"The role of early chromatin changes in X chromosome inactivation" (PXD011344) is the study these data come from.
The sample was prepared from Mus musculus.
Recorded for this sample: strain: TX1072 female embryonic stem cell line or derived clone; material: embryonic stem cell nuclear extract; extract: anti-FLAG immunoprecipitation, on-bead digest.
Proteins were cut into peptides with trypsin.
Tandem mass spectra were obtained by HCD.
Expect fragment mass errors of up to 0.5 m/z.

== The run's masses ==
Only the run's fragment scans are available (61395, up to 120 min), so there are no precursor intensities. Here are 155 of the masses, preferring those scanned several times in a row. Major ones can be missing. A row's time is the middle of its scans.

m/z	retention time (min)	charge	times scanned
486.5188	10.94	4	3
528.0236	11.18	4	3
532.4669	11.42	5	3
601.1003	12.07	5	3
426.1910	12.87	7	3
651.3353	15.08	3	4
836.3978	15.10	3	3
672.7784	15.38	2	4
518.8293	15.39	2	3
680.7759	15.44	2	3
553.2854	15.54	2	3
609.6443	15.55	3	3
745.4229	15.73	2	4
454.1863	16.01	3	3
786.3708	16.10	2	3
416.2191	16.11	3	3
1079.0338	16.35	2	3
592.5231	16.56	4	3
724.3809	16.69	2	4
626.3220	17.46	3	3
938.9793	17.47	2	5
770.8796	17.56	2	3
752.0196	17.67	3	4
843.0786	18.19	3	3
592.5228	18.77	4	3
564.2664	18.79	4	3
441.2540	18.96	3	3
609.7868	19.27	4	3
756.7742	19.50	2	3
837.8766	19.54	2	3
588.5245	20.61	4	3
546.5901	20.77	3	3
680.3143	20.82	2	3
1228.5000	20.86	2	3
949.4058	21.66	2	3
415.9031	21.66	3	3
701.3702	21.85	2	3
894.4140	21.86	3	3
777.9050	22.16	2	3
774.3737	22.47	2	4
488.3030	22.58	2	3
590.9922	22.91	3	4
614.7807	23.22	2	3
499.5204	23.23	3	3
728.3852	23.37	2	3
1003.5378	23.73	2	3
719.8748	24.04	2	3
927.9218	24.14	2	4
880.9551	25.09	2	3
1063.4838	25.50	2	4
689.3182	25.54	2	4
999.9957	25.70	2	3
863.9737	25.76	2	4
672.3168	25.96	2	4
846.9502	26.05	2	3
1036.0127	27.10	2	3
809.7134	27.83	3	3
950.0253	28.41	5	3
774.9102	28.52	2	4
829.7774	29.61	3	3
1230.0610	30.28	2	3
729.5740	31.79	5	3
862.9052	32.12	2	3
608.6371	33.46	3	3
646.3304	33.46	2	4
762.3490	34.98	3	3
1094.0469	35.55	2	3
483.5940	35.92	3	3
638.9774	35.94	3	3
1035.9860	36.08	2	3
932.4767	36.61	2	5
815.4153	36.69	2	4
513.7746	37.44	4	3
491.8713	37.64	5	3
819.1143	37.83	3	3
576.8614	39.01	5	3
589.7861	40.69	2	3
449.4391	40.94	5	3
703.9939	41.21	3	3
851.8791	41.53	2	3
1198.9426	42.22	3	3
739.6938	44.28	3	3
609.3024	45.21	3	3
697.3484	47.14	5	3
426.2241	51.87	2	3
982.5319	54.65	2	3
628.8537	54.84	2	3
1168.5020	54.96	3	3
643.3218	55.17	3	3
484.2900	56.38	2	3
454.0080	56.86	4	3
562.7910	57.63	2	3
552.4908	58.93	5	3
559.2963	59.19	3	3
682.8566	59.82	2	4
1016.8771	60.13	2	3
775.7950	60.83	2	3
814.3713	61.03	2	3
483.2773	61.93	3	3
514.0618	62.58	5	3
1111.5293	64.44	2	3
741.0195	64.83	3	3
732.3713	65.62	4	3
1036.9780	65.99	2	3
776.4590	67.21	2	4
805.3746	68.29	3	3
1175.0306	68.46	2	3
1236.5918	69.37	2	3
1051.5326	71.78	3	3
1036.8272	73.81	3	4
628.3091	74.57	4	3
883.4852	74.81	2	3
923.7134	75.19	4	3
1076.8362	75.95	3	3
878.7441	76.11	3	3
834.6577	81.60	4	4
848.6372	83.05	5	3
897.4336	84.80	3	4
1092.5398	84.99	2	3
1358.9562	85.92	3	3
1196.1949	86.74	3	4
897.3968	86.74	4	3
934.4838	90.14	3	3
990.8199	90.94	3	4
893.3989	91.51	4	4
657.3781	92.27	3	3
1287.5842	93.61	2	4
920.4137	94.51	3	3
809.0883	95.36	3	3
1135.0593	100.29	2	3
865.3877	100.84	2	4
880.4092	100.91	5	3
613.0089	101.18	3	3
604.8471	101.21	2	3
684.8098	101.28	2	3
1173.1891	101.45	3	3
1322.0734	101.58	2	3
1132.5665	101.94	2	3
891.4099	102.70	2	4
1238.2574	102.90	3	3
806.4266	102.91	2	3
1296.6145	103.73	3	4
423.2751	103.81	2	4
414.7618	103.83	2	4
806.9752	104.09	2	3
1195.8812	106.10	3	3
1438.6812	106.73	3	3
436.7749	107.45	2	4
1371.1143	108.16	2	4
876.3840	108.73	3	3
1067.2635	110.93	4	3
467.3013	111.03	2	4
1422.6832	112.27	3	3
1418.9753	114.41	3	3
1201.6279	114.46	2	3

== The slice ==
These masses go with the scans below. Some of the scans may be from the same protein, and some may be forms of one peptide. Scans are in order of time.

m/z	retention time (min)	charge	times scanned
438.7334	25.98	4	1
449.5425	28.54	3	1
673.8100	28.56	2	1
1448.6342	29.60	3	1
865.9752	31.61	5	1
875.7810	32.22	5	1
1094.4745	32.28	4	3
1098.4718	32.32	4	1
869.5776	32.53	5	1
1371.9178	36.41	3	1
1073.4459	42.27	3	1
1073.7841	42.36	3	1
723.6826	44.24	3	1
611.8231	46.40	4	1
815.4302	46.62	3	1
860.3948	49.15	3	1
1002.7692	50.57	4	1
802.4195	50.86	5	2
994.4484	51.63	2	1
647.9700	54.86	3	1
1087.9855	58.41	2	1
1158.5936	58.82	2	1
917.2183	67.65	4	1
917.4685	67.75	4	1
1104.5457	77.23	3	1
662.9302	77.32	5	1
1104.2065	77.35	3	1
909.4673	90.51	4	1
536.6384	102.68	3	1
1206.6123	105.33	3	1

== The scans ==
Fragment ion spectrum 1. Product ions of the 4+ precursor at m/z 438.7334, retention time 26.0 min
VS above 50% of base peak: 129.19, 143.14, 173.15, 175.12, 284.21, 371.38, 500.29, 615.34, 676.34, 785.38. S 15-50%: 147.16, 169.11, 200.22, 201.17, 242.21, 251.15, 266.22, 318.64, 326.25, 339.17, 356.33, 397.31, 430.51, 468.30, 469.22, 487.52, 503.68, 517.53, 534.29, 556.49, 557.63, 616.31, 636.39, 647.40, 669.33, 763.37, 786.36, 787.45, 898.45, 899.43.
Fragment annotation:
- y1+ +K, 147.16
- y2+ +H, 284.21
- y3+ +L, 397.31
- y4+ +C, 500.29
- y5+ +D, 615.34
- y7+ +GI, 785.38
- y8+ +L, 898.45
- y14++, 763.37
- y2-H2O+, 266.22
- b4-NH3+, 468.30
- a2+, 200.22
- b3+ or y10+++, 356.33
- b6-NH3+ or b13-H2O++, 669.33
- y5+ iso1, 616.31
- y7+ iso1, 786.36
Likeliest peptide: QVKESNPALGIDCLHK (0.99)

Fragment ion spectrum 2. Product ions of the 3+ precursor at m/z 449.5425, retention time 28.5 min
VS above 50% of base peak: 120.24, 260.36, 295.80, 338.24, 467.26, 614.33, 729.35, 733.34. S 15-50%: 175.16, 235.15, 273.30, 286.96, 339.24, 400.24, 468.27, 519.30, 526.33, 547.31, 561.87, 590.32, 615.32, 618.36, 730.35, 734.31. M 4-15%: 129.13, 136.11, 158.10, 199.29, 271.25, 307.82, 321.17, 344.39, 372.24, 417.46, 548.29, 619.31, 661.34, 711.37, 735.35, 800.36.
Fragment annotation:
- y1+ +R, 175.16
- y2+ +Y, 338.24
- y3+ +E, 467.26
- y4+ +F, 614.33
- y4++, 307.82
- y5+ +D, 729.35
- y6+ +A, 800.36
- b3+ +GGR, 271.25
- b4+ +E, 400.24
- b5+ +F, 547.31
- b6+ +A, 618.36
- b7+ +D, 733.34
- y1-NH3+, 158.10
- y2-NH3+, 321.17
- y5-H2O+, 711.37
- a4+, 372.24
- immonium F, 120.24
- immonium Y, 136.11
- y3+ iso1, 468.27
- b5+ iso1, 548.29
- y4+ iso1, 615.32
- b6+ iso1, 619.31
- y5+ iso1, 730.35
- b7+ iso1, 734.31
Likeliest peptide: GGREFADFEYR (0.99)

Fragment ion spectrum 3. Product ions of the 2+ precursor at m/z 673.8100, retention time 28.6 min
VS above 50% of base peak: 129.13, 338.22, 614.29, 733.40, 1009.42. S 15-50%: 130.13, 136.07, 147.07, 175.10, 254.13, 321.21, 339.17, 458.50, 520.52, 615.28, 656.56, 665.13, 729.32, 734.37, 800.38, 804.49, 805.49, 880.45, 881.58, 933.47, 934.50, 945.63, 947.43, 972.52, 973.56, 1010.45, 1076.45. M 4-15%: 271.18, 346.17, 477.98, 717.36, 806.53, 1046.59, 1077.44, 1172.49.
The same neutral mass as scan 2, in a different charge state and at about the same time. The peaks in common include scan 2's b3+, b7+, y1+, y2+, y4+, y5+ and y6+.
Fragment annotation:
- y1+ +R, 175.10
- y2+ +Y, 338.22
- y4+ +FE, 614.29
- y5+ +D, 729.32
- y6+ +A, 800.38
- y7+ +F, 947.43
- y8+ +E, 1076.45
- b3+ +GGR, 271.18
- b7+, 733.40
- b8+ +F, 880.45
- b9+ +E, 1009.42
- b10+ +Y, 1172.49
- y2-NH3+, 321.21
- b3-NH3+, 254.13
- parent-H2O++, 665.13
- immonium Y, 136.07
- y4+ iso1, 615.28
- b7+ iso1, 734.37
- b9+ iso1, 1010.45
- y8+ iso1, 1077.44
Likeliest peptide: GGREFADFEYR (0.99)

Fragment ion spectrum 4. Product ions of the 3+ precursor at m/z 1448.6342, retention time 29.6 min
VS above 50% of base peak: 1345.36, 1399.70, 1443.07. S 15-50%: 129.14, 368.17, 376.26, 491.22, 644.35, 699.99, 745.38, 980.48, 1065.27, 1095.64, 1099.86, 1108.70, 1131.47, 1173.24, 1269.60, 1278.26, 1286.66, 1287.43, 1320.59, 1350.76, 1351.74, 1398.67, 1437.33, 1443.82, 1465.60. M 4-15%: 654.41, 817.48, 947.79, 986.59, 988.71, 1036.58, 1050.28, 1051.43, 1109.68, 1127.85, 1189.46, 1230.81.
Fragment annotation:
- y3+ +KTK, 376.26
- y4+ +D, 491.22
- y5+ +Y, 654.41
- y6+ +Y, 817.48
- y9+ +PNC, 1131.47
- y12+ +PLG, 1398.67
- y12++, 699.99
- y18++, 1036.58
- y19++ +G, 1065.27
- y21++ +SE, 1173.24
- b25++, 1286.66
- b26++ +E, 1350.76
- b39+++, 1399.70
- y1-H2O+, 129.14
- b3-H2O+, 368.17
- b9-NH3+, 980.48
- a12+, 1269.60
- b22-H2O++ or b22-NH3++, 1127.85
Likeliest peptide: QEKPVNGEDKGDSGVDTQNSEGNADEEDPLGPNCYYDKTK at M+1 (0.75)

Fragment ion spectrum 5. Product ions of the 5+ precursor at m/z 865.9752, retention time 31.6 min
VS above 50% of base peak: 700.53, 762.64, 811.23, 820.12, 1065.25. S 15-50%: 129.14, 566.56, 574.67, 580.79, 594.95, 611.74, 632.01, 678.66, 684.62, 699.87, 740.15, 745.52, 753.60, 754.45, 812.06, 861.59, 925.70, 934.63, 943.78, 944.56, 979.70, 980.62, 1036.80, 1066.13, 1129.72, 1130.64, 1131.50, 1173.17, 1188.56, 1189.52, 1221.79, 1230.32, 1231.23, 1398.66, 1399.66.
Fragment annotation:
- y9+, 1131.50
- y9++, 566.56
- y10+ +G, 1188.56
- y10++, 594.95
- y12+ +PL, 1398.66
- y12++, 699.87
- y17++, 979.70
- y18++ +N, 1036.80
- y19++ +G, 1065.25
- y20++ +E, 1129.72
- y20+++, 753.60
- y21++ +S, 1173.17
- y22++ +N, 1230.32
- b15++, 762.64
- b16++ +D, 820.12
- b18++ +TQ, 934.63
- y1-H2O+, 129.14
- b12-H2O++, 632.01
- b18-H2O++, 925.70
- b13++ or b20-H2O+++, 684.62
- y10+ iso1, 1189.52
- y12+ iso1, 1399.66
Likeliest peptide: (-17.03)-QEKPVNGEDKGDSGVDTQNSEGNADEEDPLGPNCYYDKTK (0.90)

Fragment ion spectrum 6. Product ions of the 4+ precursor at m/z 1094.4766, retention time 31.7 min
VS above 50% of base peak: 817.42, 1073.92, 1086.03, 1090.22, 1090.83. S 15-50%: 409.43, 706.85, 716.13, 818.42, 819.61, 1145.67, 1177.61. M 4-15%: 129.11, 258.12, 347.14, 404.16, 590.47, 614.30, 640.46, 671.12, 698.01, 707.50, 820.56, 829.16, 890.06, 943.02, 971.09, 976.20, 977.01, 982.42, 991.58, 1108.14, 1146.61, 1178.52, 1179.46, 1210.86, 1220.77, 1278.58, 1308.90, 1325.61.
Fragment annotation:
- y6+, 817.42
- y6++, 409.43
- y12++, 716.13
- y20++, 1145.67
- b2+ +QE, 258.12
- b18++, 943.02
- b21++ +NSE, 1108.14
- b28+++, 982.42
- y1-H2O+, 129.11
- parent-H2O++++, 1090.22
- y6+ iso1, 818.42
Likeliest peptide: QEKPVNGEDKGDSGVDTQNSEGNADEEDPLGPNC(+31.99)YYDKTK (0.35)

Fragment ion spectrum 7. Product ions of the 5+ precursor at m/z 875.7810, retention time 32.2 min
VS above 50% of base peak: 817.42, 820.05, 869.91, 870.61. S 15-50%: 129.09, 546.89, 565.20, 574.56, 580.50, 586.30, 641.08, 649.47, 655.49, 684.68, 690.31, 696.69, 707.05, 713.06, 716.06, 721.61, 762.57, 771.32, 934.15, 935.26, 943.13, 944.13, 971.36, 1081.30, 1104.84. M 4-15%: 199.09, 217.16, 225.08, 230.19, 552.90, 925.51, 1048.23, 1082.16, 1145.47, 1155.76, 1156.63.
Fragment annotation:
- y6+, 817.42
- y12++, 716.06
- y19++, 1081.30
- b12++, 649.47
- b14++ +SG, 721.61
- b15++ +V, 771.32
- b18++ +DTQ, 943.13
- b24+++, 820.05
- y1-H2O+, 129.09
- b5-NH3+, 565.20
- a2+ or y2-H2O+, 230.19
- y20++ or y9-H2O+, 1145.47
Likeliest peptide: QEKPVNGEDKGDSGVDTQNSEGNADEEDPLGPNC(+31.99)YYDKTK (0.35)

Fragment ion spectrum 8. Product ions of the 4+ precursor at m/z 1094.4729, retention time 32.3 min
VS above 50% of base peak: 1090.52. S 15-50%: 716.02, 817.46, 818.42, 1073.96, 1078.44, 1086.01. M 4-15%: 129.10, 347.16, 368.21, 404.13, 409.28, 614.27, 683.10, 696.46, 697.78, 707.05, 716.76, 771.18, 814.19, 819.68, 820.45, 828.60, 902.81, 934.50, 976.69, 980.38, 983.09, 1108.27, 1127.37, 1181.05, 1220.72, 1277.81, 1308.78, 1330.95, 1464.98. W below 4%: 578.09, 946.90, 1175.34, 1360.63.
Fragment annotation:
- y6+, 817.46
- y6++, 409.28
- y12++, 716.02
- y24++, 1360.63
- y37+++, 1330.95
- b6+, 696.46
- b15++, 771.18
- b16++ +D, 828.60
- b21++, 1108.27
- y1-H2O+, 129.10
- y7-H2O+, 934.50
- y12-H2O++, 707.05
- y30-H2O+++, 1078.44
- b3-H2O+, 368.21
- b9-NH3+, 980.38
- b25-H2O++, 1277.81
- b16-H2O++ or b24+++, 819.68
- y6+ iso1, 818.42
Likeliest peptide: QEKPVNGEDKGDSGVDTQNSEGNADEEDPLGPNC(+31.99)YYDKTK (0.35)

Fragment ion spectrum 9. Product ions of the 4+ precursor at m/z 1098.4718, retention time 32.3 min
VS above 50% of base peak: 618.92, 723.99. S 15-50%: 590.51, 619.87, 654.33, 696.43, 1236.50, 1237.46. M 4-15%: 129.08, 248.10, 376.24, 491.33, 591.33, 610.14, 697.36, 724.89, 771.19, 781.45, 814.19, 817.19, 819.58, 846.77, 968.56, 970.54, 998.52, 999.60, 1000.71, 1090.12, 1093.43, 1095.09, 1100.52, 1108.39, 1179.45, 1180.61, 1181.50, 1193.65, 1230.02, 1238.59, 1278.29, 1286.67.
Fragment annotation:
- y2+ +TK, 248.10
- y3+ +K, 376.24
- y4+ +D, 491.33
- y5+ +Y, 654.33
- y9+, 1179.45
- y9++, 590.51
- y10+ +G, 1236.50
- y10++, 618.92
- y12++ +PL, 723.99
- y13++ +D, 781.45
- b6+, 696.43
- b23++, 1193.65
- b25++ +AD, 1286.67
- y1-H2O+, 129.08
- b6+ iso1, 697.36
- y9+ iso1, 1180.61
Likeliest peptide: QEKPVNGEDKGDSGVDTQNSEGNADEEDPLGPNC(+47.98)YYDKTK (0.40)

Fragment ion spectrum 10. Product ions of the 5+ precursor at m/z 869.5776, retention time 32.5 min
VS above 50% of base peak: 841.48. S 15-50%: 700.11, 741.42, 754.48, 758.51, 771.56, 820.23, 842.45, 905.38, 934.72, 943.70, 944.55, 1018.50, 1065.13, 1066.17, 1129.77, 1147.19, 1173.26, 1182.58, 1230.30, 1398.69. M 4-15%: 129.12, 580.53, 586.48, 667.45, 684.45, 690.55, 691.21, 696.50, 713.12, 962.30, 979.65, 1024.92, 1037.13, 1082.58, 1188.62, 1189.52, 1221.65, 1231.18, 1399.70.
Fragment annotation:
- y10+, 1188.62
- y12+ +PL, 1398.69
- y12++, 700.11
- y17++, 979.65
- y19++ +GN, 1065.13
- y20++ +E, 1129.77
- y21++ +S, 1173.26
- y22++ +N, 1230.30
- b7+, 754.48
- b15++, 771.56
- b18++ +DTQ, 943.70
- b20+++ +NS, 696.50
- b22+++ +EG, 758.51
- y1-H2O+, 129.12
- y12+ iso1, 1399.70
Likeliest peptide: QEKPVN(+0.98)GEDKGDSGVDTQNSEGNADEEDPLGPNCYYDKTK (0.30); else Q(+0.98)EKPVNGEDKGDSGVDTQNSEGNADEEDPLGPNCYYDKTK (0.15); else QEKPVNGEDKGDSGVDTQNSEGN(+0.98)ADEEDPLGPNCYYDKTK (0.10); else QEKPVNGEDKGDSGVDTQNSEGNADEEDPLGPN(+0.98)CYYDKTK (0.10)
The site of the modification is ambiguous.

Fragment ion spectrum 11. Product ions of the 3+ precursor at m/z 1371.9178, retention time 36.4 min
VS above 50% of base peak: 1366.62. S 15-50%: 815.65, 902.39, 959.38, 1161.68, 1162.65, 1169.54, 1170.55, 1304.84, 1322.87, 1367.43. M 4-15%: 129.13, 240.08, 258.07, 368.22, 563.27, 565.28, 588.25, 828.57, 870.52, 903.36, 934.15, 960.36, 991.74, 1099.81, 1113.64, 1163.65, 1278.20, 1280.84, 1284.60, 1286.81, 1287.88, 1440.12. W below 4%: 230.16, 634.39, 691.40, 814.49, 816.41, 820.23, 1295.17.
Fragment annotation:
- y4+, 588.25
- y5+ +C, 691.40
- y7+ +PN, 902.39
- y8+ +G, 959.38
- y10+ +PL, 1169.54
- y11+ +D, 1284.60
- b2+ +QE, 258.07
- b10++, 563.27
- b16++, 828.57
- b25++, 1286.81
- y1-H2O+, 129.13
- b2-H2O+, 240.08
- b3-H2O+, 368.22
- b5-NH3+, 565.28
- a2+, 230.16
- y7+ iso1, 903.36
- y8+ iso1, 960.36
- y10+ iso1, 1170.55
Likeliest peptide: QEKPVNGEDKGDSGVDTQNSEGNADEEDPLGPNCYYDK (0.90)

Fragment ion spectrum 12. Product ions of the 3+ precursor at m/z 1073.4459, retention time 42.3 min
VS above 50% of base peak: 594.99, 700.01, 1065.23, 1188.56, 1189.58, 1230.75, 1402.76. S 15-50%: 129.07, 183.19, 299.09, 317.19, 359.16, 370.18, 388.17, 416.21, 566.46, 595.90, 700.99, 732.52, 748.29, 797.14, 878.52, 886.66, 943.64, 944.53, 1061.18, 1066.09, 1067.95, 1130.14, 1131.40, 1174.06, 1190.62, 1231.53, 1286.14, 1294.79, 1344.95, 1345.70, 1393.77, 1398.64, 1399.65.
Relative to scan 5, the neutral mass is about 1107.52 Da lighter. The peaks in common include that scan's y9+, y9++, y10+, y10++, y12+, y12++ and y19++.
Fragment annotation:
- y9+, 1131.40
- y9++, 566.46
- y10+ +G, 1188.56
- y10++, 594.99
- y12+ +PL, 1398.64
- y12++, 700.01
- y15++ +EED, 886.66
- y19++, 1065.23
- y24++, 1344.95
- b4+, 317.19
- b5+ +V, 416.21
- y1-H2O+, 129.07
- y3-NH3+, 359.16
- b4-H2O+, 299.09
- y16++ or b10-H2O+, 943.64
Likeliest peptide: GDSGVDTQNSEGNADEEDPLGPNCYYDKTK (0.90)

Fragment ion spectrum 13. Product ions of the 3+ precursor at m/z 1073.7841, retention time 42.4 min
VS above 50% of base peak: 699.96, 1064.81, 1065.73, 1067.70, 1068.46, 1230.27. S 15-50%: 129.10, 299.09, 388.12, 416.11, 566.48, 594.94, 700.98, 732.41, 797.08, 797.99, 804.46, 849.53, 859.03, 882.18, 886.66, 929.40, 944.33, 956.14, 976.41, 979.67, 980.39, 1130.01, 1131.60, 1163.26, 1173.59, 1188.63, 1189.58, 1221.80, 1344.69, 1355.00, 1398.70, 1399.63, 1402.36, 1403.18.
Fragment annotation:
- y9+, 1131.60
- y9++, 566.48
- y10+ +G, 1188.63
- y10++, 594.94
- y12+ +PL, 1398.70
- y12++, 699.96
- y15++ +EED, 886.66
- y17++ +AD, 979.67
- y19++ +GN, 1064.81
- y22++ +NSE, 1230.27
- y24++ +TQ, 1344.69
- y25++ +D, 1402.36
- b5+, 416.11
- y1-H2O+, 129.10
- b4-H2O+, 299.09
- a5+, 388.12
- a8+, 732.41
- y16++ or b10-NH3+, 944.33
- parent-H2O+++, 1067.70
- y10+ iso1, 1189.58
- y12+ iso1, 1399.63
Likeliest peptide: GDSGVDTQNSEGNADEEDPLGPNCYYDKTK at M+1 (0.75); else GDSGVDTQNSEGN(+0.98)ADEEDPLGPNCYYDKTK (0.10)
Either deamidation, or the instrument picked a heavier isotope.

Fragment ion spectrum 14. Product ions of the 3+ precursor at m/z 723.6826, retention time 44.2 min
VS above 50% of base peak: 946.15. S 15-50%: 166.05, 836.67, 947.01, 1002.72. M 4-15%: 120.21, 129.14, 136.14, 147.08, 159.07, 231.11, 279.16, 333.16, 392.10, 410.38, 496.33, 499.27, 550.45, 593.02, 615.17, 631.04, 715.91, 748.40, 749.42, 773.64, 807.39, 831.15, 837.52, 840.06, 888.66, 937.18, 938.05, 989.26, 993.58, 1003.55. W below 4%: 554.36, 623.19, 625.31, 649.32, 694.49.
Fragment annotation:
- y1+ +F, 166.05
- y2+ +L, 279.16
- b6+, 694.49
- b9++ +YLE, 550.45
- b10++ +E, 615.17
- b10+++, 410.38
- b12++ +SD, 715.91
- b13++ +D, 773.64
- b14++ +D, 831.15
- b15++ +D, 888.66
- b16++ +D, 946.15
- b17++ +L, 1002.72
- b11-H2O++, 649.32
- b16-H2O++, 937.18
- b17-H2O++, 993.58
- immonium F, 120.21
- immonium Y, 136.14
Likeliest peptide: ARKPIKYLEESDDDDDLF (0.99)

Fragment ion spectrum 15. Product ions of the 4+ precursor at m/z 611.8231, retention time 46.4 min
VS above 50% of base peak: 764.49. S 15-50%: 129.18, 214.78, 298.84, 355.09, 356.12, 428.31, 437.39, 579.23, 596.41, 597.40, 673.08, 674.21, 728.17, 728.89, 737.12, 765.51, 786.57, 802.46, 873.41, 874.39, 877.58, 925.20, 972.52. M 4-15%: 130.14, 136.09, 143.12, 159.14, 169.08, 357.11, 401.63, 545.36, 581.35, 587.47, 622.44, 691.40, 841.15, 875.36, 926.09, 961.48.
Fragment annotation:
- y4+, 428.31
- y4++, 214.78
- y6+ +PA, 596.41
- y6++, 298.84
- y8+ +PA, 764.49
- y9+ +L, 877.58
- y13++, 622.44
- y14++ +T, 673.08
- y15++ +Q, 737.12
- y16++ +V, 786.57
- b5+, 545.36
- b7+ +EQ, 802.46
- b8+ +A, 873.41
- b8++, 437.39
- b9+ +V, 972.52
- b16++, 841.15
- b18++ +PA, 925.20
- y15-H2O++, 728.17
- y6+ iso1, 597.40
- y8+ iso1, 765.51
- b8+ iso1, 874.39
Likeliest peptide: KSPTMEQAVQTASAHLPAPAPVGR (0.90)

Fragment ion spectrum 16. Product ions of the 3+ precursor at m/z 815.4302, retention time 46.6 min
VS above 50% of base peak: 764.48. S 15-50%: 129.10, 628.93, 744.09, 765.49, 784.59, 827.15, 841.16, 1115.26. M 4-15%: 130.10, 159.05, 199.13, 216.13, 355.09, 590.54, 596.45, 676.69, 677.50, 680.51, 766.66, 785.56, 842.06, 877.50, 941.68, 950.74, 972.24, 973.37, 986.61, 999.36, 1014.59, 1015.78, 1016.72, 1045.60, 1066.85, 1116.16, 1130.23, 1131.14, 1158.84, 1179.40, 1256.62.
The same neutral mass as scan 15, at another charge and at about the same time. Shared peaks include scan 15's b16++, y6+, y8+ and y9+.
Fragment annotation:
- y6+, 596.45
- y8+ +PA, 764.48
- y9+ +L, 877.50
- y10+ +H, 1014.59
- y19++, 950.74
- y20++ +M, 1015.78
- y21++ +T, 1066.85
- y22++ +P, 1115.26
- y22+++, 744.09
- y23++ +S, 1158.84
- b2+ +KS, 216.13
- b13++, 680.51
- b15++ +AH, 784.59
- b16++ +L, 841.16
- y19-H2O++, 941.68
- b2-NH3+, 199.13
- y8+ iso1, 765.49
Likeliest peptide: KSPTMEQAVQTASAHLPAPAPVGR (0.99)

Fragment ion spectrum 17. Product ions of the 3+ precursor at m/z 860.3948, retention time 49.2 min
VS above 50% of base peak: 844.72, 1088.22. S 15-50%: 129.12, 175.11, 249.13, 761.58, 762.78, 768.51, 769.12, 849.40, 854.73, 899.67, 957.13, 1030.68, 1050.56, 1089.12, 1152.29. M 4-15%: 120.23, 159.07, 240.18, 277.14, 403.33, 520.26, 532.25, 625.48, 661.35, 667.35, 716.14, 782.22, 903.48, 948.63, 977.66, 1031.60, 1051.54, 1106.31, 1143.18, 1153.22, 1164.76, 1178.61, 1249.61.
Fragment annotation:
- y1+ +R, 175.11
- y3+ +ID, 403.33
- y4+ +E, 532.25
- y5+ +E, 661.35
- y7+ +NK, 903.48
- y8+ +F, 1050.56
- y9+ +Q, 1178.61
- y10+ +A, 1249.61
- y10++, 625.48
- y13++ +SAN, 761.58
- y15++ +FE, 899.67
- y16++ +D, 957.13
- y17++ +F, 1030.68
- y18++ +D, 1088.22
- y19++ +K, 1152.29
- y19+++, 768.51
- b2+ +FE, 277.14
- b4+ +KD, 520.26
- b5+ +F, 667.35
- b6+ +D, 782.22
- y19-H2O++, 1143.18
- a2+, 249.13
- parent-H2O+++, 854.73
- y8+ iso1, 1051.54
Likeliest peptide: FEKDFDFESANAQFNKEEIDR (0.99)

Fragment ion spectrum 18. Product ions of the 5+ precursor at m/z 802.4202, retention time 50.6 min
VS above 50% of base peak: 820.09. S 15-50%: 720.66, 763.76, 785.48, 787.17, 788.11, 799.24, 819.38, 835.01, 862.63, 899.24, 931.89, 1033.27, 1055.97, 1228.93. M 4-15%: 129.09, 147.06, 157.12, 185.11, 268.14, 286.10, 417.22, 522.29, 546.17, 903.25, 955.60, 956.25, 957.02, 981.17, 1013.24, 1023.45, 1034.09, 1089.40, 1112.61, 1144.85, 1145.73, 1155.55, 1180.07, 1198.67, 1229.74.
Fragment annotation:
- y1+ +K, 147.06
- y9+, 1023.45
- y21++, 1144.85
- y21+++, 763.76
- y23++ +PA, 1228.93
- y25+++ +HL, 903.25
- y29+++, 1013.24
- y32+++ +AVQ, 1112.61
- b2+ +SP, 185.11
- b3+ +T, 286.10
- b4+ +M, 417.22
- b5+ +E, 546.17
- b14++, 720.66
- y1-H2O+, 129.09
- b3-H2O+, 268.14
- a2+, 157.12
- y22+++ or y23-H3PO4+++, 787.17
- y30+++ or y31-H3PO4+++, 1055.97
Likeliest peptide: SPTMEQAVQTASAHLPAPAPVGRRS(+79.97)PVPARPLPPTSQK (0.25); else SPTMEQAVQTASAHLPAPAPVGRRSPVPARPLPPTS(+79.97)QK (0.20); else SPTMEQAVQTASAHLPAPAPVGRRSPVPARPLPPT(+79.97)SQK (0.05)
The site of the modification is ambiguous.

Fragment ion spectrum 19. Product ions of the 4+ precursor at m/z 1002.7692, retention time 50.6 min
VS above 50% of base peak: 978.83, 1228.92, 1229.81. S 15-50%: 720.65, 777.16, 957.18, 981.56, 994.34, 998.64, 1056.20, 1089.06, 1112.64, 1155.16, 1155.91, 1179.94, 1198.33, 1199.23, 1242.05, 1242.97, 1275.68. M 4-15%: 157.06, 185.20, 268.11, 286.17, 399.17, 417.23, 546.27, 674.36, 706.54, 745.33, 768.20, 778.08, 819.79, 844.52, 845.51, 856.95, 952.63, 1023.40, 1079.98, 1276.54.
Fragment annotation:
- y23++, 1228.92
- y23+++, 819.79
- y32+++, 1112.64
- y33+++ +Q, 1155.16
- y34+++ +E, 1198.33
- y35+++ +M, 1242.05
- y36+++ +T, 1275.68
- b2+ +SP, 185.20
- b3+ +T, 286.17
- b4+ +M, 417.23
- b5+ +E, 546.27
- b6+ +Q, 674.36
- b7+ +A, 745.33
- b8+ +V, 844.52
- b14++, 720.65
- b15++ +L, 777.16
- b34+++, 1155.91
- y36-H3PO4+++, 1242.97
- b3-H2O+, 268.11
- b4-H2O+, 399.17
- a2+, 157.06
- y23-H3PO4++ or y22++, 1179.94
- parent-H2O++++, 998.64
- b8+ iso1, 845.51
Likeliest peptide: SPTMEQAVQTASAHLPAPAPVGRRSPVPARPLPPTS(+79.97)QK (0.30); else SPTMEQAVQTASAHLPAPAPVGRRS(+79.97)PVPARPLPPTSQK (0.25); else SPTMEQAVQTASAHLPAPAPVGRRSPVPARPLPPT(+79.97)SQK (0.05)
The site of the modification is ambiguous.

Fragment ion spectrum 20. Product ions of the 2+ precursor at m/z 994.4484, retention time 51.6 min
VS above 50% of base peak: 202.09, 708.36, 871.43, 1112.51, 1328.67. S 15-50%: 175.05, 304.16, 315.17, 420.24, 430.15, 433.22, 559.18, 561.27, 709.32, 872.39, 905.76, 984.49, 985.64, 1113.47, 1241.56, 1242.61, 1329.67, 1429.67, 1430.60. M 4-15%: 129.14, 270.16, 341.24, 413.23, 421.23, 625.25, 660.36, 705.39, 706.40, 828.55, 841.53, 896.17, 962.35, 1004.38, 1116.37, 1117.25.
Fragment annotation:
- y1+ +R, 175.05
- y2+ +E, 304.16
- y3+ +E, 433.22
- y4+ +Q, 561.27
- y5+ +F, 708.36
- y6+ +Y, 871.43
- y7+ +L, 984.49
- y8+ +Q, 1112.51
- y9+ +E, 1241.56
- y10+ +S, 1328.67
- y11+ +T, 1429.67
- b2+ +SN, 202.09
- b3+ +L, 315.17
- b4+ +D, 430.15
- b5+ +E, 559.18
- b6+ +T, 660.36
- b9+ +SEQ, 1004.38
- y13-H2O++, 828.55
- b4-NH3+, 413.23
- y5+ iso1, 709.32
- y6+ iso1, 872.39
- y8+ iso1, 1113.47
- y9+ iso1, 1242.61
- y10+ iso1, 1329.67
- y11+ iso1, 1430.60
Likeliest peptide: SNLDETSEQLYFQEER (0.99)

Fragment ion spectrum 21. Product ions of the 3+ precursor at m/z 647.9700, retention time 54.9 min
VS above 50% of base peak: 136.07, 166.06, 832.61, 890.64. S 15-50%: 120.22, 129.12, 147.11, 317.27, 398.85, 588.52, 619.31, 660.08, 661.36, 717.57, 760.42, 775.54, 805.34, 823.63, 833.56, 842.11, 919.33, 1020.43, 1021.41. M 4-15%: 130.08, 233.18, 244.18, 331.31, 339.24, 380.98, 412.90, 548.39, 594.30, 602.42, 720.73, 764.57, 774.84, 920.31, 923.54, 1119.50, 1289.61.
Relative to scan 14, the neutral mass is about 227.14 Da lighter. Shared peaks include scan 14's y1+. Moved by the same mass, divided by the ion's charge: scan 14's b13++ to 660.08 (b11++ here), b14++ to 717.57 (b12++ here), b15++ to 774.84 (b13++ here), b16++ to 832.61 (b14++ here).
Fragment annotation:
- y1+ +F, 166.06
- b3+ +KPI, 339.24
- b11++, 660.08
- b12++ +D, 717.57
- b13++ +D, 774.84
- b14++ +D, 832.61
- b14-H2O++, 823.63
- b10++ or a5+, 602.42
- immonium F, 120.22
- immonium Y, 136.07
Likeliest peptide: KPIKYLEESDDDDDLF (0.90)

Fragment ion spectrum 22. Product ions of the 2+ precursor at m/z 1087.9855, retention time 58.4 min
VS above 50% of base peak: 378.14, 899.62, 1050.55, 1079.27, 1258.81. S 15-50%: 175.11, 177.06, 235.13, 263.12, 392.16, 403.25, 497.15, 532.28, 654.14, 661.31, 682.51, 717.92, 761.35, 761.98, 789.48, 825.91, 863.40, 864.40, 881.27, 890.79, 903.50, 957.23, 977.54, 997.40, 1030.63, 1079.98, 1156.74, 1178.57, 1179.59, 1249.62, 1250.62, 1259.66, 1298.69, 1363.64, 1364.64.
Compared with scan 17, this peptide measures about 404.21 Da lighter. Recurring here: that scan's y7+, y8+, y9+, y10+, y13++, y15++, y16++ and y17++. Shifted by that mass: that scan's b5+ to 263.12 (b2+ here), b6+ to 378.14 (b3+ here).
Fragment annotation:
- y1+ +R, 175.11
- y3+ +ID, 403.25
- y4+ +E, 532.28
- y5+ +E, 661.31
- y6+ +K, 789.48
- y7+ +N, 903.50
- y8+ +F, 1050.55
- y9+ +Q, 1178.57
- y10+ +A, 1249.62
- y11+ +N, 1363.64
- y11++, 682.51
- y12++ +A, 717.92
- y13++ +S, 761.35
- y14++ +E, 825.91
- y15++ +F, 899.62
- y16++ +D, 957.23
- y17++ +F, 1030.63
- b2+ +DF, 263.12
- b3+ +D, 378.14
- b5+ +FE, 654.14
- b9+, 997.40
- a2+, 235.13
- a4+, 497.15
- parent-H2O++, 1079.27
- y9+ iso1, 1179.59
- y10+ iso1, 1250.62
- y11+ iso1, 1364.64
Likeliest peptide: DFDFESANAQFNKEEIDR (0.99)

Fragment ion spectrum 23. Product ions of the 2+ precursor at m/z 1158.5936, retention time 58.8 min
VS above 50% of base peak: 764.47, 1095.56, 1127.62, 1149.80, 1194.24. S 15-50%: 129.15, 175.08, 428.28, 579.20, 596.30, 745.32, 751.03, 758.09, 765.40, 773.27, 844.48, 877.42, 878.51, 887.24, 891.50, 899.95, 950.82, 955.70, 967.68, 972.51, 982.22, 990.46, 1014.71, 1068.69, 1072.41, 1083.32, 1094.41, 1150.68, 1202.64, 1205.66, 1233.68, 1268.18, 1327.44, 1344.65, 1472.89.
Compared with scan 15, this peptide measures about 128.09 Da lighter. Shared peaks include scan 15's y4+, y6+, y8+ and y9+. Moved by the same mass: scan 15's b8+ to 745.32 (b7+ here), b9+ to 844.48 (b8+ here).
Fragment annotation:
- y1+ +R, 175.08
- y4+ +PVG, 428.28
- y6+ +PA, 596.30
- y8+ +PA, 764.47
- y9+ +L, 877.42
- y10+ +H, 1014.71
- y14+, 1344.65
- y15+ +Q, 1472.89
- y19++, 950.82
- b7+, 745.32
- b8+ +V, 844.48
- b9+ +Q, 972.51
- y11-NH3+, 1068.69
- b11-NH3+, 1127.62
- parent-H2O++, 1149.80
- y8+ iso1, 765.40
Likeliest peptide: SPTMEQAVQTASAHLPAPAPVGR (0.90)

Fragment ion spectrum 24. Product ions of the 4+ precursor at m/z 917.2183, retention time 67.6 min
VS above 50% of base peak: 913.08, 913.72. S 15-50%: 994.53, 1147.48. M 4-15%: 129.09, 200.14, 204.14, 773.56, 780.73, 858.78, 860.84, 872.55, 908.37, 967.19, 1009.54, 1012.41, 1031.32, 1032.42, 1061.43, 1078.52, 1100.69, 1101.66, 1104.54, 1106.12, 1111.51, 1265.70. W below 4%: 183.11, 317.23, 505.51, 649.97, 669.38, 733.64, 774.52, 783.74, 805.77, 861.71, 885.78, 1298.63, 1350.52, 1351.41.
Fragment annotation:
- y2+ +GK, 204.14
- y3+ +I, 317.23
- y7+, 773.56
- y8+ +V, 872.55
- y9+ +H, 1009.54
- y9++, 505.51
- y17++, 967.19
- y18++ +K, 1031.32
- y19+++ +H, 733.64
- y24++, 1350.52
- y27+++ +PAL, 994.53
- y29+++ +SN, 1061.43
- y30+++ +E, 1104.54
- y1-H2O+, 129.09
- a2+, 200.14
- parent-H2O++++, 913.08
- y7+ iso1, 774.52
Likeliest peptide: QVKESNPALGIDCLHKGSNDMQYQHVIETLIGK (0.90)

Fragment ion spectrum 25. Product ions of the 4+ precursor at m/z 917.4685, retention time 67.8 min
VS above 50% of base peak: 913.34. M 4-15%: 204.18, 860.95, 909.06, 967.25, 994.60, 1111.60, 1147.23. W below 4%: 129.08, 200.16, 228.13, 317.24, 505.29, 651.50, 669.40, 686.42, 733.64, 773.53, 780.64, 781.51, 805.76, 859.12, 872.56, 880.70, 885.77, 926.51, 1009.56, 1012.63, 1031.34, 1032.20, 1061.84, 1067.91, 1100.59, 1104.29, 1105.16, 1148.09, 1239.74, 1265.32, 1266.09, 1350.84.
Fragment annotation:
- y2+ +GK, 204.18
- y3+ +I, 317.24
- y7+, 773.53
- y8+ +V, 872.56
- y9+ +H, 1009.56
- y13++, 780.64
- y17++, 967.25
- y18++ +K, 1031.34
- y19+++ +H, 733.64
- y27+++, 994.60
- y30+++ +ESN, 1104.29
- b2+ +QV, 228.13
- b6+, 686.42
- y1-H2O+, 129.08
- a2+, 200.16
Likeliest peptide: QVKESNPALGIDCLHKGSNDMQYQHVIETLIGK at M+1 (0.85)

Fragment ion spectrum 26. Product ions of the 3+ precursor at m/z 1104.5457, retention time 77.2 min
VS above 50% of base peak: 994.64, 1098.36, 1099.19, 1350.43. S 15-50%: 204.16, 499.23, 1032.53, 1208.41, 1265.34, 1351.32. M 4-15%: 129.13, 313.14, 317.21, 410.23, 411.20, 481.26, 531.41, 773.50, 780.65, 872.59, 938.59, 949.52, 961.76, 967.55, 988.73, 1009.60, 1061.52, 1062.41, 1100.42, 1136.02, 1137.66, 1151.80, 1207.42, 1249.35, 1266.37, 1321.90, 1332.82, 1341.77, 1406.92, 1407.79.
Fragment annotation:
- y2+ +GK, 204.16
- y3+ +I, 317.21
- y5+ +TL, 531.41
- y7+ +IE, 773.50
- y8+ +V, 872.59
- y9+ +H, 1009.60
- y10+ +Q, 1137.66
- y13++ +MQY, 780.65
- y16++ +SND, 938.59
- y21++, 1207.42
- y22++ +D, 1265.34
- y23++ +I, 1321.90
- y24++ +G, 1350.43
- y25++ +L, 1406.92
- y27+++ +PA, 994.64
- y28+++ +N, 1032.53
- y29+++ +S, 1061.52
- b5+, 499.23
- b21++, 1151.80
- y1-H2O+, 129.13
- b3-H2O+, 313.14
- b4-H2O+, 410.23
- b5-H2O+, 481.26
- parent-H2O+++, 1098.36
Likeliest peptide: ESNPALGIDCLHKGSNDMQYQHVIETLIGK at M+1 (0.95)

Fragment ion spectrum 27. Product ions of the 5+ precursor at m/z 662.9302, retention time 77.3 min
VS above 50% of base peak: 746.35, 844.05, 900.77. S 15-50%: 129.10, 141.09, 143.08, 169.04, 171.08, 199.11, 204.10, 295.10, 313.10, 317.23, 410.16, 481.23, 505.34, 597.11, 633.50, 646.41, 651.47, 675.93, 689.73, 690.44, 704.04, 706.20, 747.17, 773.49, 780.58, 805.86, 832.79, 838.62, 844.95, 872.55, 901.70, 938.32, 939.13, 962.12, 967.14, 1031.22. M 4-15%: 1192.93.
Compared with scan 24, the neutral mass is about 355.23 Da lighter. Shared peaks include that scan's y2+, y3+, y7+, y8+, y9++, y17++ and y18++.
Fragment annotation:
- y2+ +GK, 204.10
- y3+ +I, 317.23
- y7+, 773.49
- y8+ +V, 872.55
- y9++ +H, 505.34
- y13++, 780.58
- y15+++ +ND, 597.11
- y17++ +GS, 967.14
- y18++ +K, 1031.22
- y21+++ +CLH, 805.86
- y22+++ +D, 844.05
- y24+++ +GI, 900.77
- y26+++ +AL, 962.12
- b13++, 689.73
- y1-H2O+, 129.10
- b2-H2O+, 199.11
- b3-H2O+, 313.10
- b4-H2O+, 410.16
- b5-H2O+, 481.23
- y16++ or y25+++, 938.32
Likeliest peptide: ESNPALGIDCLHKGSNDMQYQHVIETLIGK (0.90)

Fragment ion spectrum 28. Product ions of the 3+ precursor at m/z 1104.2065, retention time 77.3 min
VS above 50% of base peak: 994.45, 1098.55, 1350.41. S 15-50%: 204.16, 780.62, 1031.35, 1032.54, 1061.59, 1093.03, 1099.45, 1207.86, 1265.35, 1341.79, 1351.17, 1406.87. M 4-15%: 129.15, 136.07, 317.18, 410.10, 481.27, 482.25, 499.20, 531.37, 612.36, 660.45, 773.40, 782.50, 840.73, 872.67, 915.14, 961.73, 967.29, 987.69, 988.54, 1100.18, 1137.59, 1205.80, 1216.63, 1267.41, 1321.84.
Same neutral mass as scan 27, in a different charge state and at about the same time. Recurring here: scan 27's y2+, y3+, y7+, y8+, y13++, y17++ and y18++.
Fragment annotation:
- y2+ +GK, 204.16
- y3+ +I, 317.18
- y5+ +TL, 531.37
- y6+ +E, 660.45
- y7+ +I, 773.40
- y8+ +V, 872.67
- y10+ +QH, 1137.59
- y13++ +MQY, 780.62
- y17++, 967.29
- y18++ +K, 1031.35
- y21++ +CLH, 1207.86
- y22++ +D, 1265.35
- y23++ +I, 1321.84
- y24++ +G, 1350.41
- y25++ +L, 1406.87
- y27+++ +PA, 994.45
- y28+++ +N, 1032.54
- b5+, 499.20
- b6+ +L, 612.36
- b8+ +GI, 782.50
- y1-H2O+, 129.15
- b4-H2O+, 410.10
- b5-H2O+, 481.27
- parent-H2O+++, 1098.55
- immonium Y, 136.07
Likeliest peptide: ESNPALGIDCLHKGSNDMQYQHVIETLIGK (0.99)

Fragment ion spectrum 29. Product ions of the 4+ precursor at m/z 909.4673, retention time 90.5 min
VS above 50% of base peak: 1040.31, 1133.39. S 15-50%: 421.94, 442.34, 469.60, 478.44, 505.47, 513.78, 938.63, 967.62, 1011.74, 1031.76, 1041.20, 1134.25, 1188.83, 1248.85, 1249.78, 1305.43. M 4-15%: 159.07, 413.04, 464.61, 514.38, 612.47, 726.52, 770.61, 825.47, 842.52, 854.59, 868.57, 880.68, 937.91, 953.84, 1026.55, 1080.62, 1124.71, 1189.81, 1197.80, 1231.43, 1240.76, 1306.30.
Fragment annotation:
- y4+, 442.34
- y6+ +GL, 612.47
- y7+ +N, 726.52
- y8+ +Q, 854.59
- y9+ +L, 967.62
- y10+ +L, 1080.62
- y16++, 880.68
- y17++ +D, 937.91
- y18++ +F, 1011.74
- y19++ +G, 1040.31
- y20++ +W, 1133.39
- y22++ +CQ, 1248.85
- y23++ +I, 1305.43
- b8+, 842.52
- b8++, 421.94
- b9++ +L, 478.44
- b10+ +A, 1026.55
- b10++, 513.78
- b8-NH3+, 825.47
- immonium W, 159.07
Likeliest peptide: QIKETGANLAICQWGFDDEANHLLLQNGLPAVR (0.99)

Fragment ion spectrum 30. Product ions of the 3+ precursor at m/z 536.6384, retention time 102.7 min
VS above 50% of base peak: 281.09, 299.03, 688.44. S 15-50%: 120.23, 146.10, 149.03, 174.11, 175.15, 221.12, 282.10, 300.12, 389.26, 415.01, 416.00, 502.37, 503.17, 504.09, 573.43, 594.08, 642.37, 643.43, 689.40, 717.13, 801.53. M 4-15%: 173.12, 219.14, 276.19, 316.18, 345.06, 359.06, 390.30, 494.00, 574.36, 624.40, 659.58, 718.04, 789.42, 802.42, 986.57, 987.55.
Fragment annotation:
- y1+ +R, 175.15
- y2+ +T, 276.19
- y3+ +I, 389.26
- y4+ +I, 502.37
- y5+ +A, 573.43
- y6+ +D, 688.44
- y7+ +I, 801.53
- b3+ +TTL, 316.18
- b7-H2O+, 642.37
- b8-H2O+, 789.42
- immonium F, 120.23
- y3+ iso1, 390.30
- y5+ iso1, 574.36
- y6+ iso1, 689.40
- y7+ iso1, 802.42
Likeliest peptide: TTLTAATFIDAIITR (0.99)

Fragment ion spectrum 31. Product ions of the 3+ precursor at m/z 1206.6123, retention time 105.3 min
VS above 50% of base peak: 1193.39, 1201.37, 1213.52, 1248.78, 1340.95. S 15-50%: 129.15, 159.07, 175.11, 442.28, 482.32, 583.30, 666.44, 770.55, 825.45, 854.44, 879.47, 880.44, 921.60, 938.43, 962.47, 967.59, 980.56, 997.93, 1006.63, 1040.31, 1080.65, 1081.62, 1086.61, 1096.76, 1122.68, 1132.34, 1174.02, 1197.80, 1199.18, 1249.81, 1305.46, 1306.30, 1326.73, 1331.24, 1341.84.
Compared with scan 29, this peptide measures about 17.03 Da lighter. The peaks in common include that scan's y4+, y8+, y9+, y10+, y16++, y19++, y22++ and y23++. Shifted by that mass: that scan's b8+ to 825.45.
Fragment annotation:
- y1+ +R, 175.11
- y4+ +PAV, 442.28
- y8+, 854.44
- y9+ +L, 967.59
- y10+ +L, 1080.65
- y16++, 880.44
- y19++ +GFD, 1040.31
- y22++ +CQW, 1248.78
- y23++ +I, 1305.46
- y24++ +A, 1340.95
- b4+, 482.32
- b5+ +T, 583.30
- b8+ +GAN, 825.45
- b11+ +LAI, 1122.68
- b14++ +CQW, 770.55
- b22++, 1213.52
- y28-H2O+++, 1006.63
- b9+ or y17++, 938.43
- immonium W, 159.07
- y10+ iso1, 1081.62
Likeliest peptide: (-17.03)-QIKETGANLAICQWGFDDEANHLLLQNGLPAVR (0.90)

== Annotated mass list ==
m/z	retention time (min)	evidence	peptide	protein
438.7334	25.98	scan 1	QVKESNPALGIDCLHK	Cct5
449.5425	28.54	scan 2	GGREFADFEYR	Lsm14a
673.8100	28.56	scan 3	GGREFADFEYR	Lsm14a
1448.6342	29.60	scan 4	QEKPVNGEDKGDSGVDTQNSEGNADEEDPLGPNCYYDKTK at M+1 (uncertain)	Lsm14a, if the peptide is right
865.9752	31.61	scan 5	(-17.03)-QEKPVNGEDKGDSGVDTQNSEGNADEEDPLGPNCYYDKTK	Lsm14a
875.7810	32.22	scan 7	QEKPVNGEDKGDSGVDTQNSEGNADEEDPLGPNC(+31.99)YYDKTK (only a guess)	Lsm14a, if the peptide is right
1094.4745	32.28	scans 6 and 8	QEKPVNGEDKGDSGVDTQNSEGNADEEDPLGPNC(+31.99)YYDKTK (only a guess)	Lsm14a, if the peptide is right
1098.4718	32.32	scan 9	QEKPVNGEDKGDSGVDTQNSEGNADEEDPLGPNC(+47.98)YYDKTK (only a guess)	Lsm14a, if the peptide is right
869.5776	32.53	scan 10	QEKPVN(+0.98)GEDKGDSGVDTQNSEGNADEEDPLGPNCYYDKTK (only a guess)	Lsm14a, if the peptide is right
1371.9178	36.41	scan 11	QEKPVNGEDKGDSGVDTQNSEGNADEEDPLGPNCYYDK	Lsm14a
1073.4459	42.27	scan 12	GDSGVDTQNSEGNADEEDPLGPNCYYDKTK	Lsm14a
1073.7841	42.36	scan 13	GDSGVDTQNSEGNADEEDPLGPNCYYDKTK at M+1 (uncertain)	Lsm14a
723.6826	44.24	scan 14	ARKPIKYLEESDDDDDLF	Top2a
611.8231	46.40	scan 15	KSPTMEQAVQTASAHLPAPAPVGR	Lsm14a
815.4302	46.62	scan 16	KSPTMEQAVQTASAHLPAPAPVGR	Lsm14a
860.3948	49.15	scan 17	FEKDFDFESANAQFNKEEIDR	Lsm14a
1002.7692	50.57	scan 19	SPTMEQAVQTASAHLPAPAPVGRRSPVPARPLPPTS(+79.97)QK (only a guess)	Lsm14a, if the peptide is right
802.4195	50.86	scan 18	SPTMEQAVQTASAHLPAPAPVGRRS(+79.97)PVPARPLPPTSQK (only a guess)	Lsm14a, if the peptide is right
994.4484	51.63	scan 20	SNLDETSEQLYFQEER	Alms1
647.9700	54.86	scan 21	KPIKYLEESDDDDDLF	Top2a
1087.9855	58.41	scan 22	DFDFESANAQFNKEEIDR	Lsm14a
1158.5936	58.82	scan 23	SPTMEQAVQTASAHLPAPAPVGR	Lsm14a
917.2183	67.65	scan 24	QVKESNPALGIDCLHKGSNDMQYQHVIETLIGK	Cct5
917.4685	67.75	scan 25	QVKESNPALGIDCLHKGSNDMQYQHVIETLIGK at M+1	Cct5
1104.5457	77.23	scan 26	ESNPALGIDCLHKGSNDMQYQHVIETLIGK at M+1	Cct5
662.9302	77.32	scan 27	ESNPALGIDCLHKGSNDMQYQHVIETLIGK	Cct5
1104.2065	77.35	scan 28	ESNPALGIDCLHKGSNDMQYQHVIETLIGK	Cct5
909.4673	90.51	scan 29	QIKETGANLAICQWGFDDEANHLLLQNGLPAVR	Cct5
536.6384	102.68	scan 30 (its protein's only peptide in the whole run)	TTLTAATFIDAIITR	Ncor2 (rests on one peptide)
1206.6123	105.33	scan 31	(-17.03)-QIKETGANLAICQWGFDDEANHLLLQNGLPAVR	Cct5

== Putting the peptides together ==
- Scans 1, 24, 25, 26, 27, 28, 29 and 31: 4 peptides of T-complex protein 1 subunit epsilon (Cct5, P80316). These scans cover residues 291-323 and 481-513 of its 541 residues.
- Scans 2, 3, 5, 11, 12, 13, 15, 16, 17, 22 and 23: 8 peptides of Protein LSM14 homolog A (Lsm14a, Q8K2F8). These scans cover residues 191-214, 291-311, 327-366 and 445-455 of its 462 residues. Scans 4, 6, 7, 8, 9, 10, 18 and 19 may belong here too.
- Scans 14 and 21: 2 peptides of DNA topoisomerase 2-alpha (Top2a, Q01320). These scans cover residues 1511-1528 of its 1528 residues.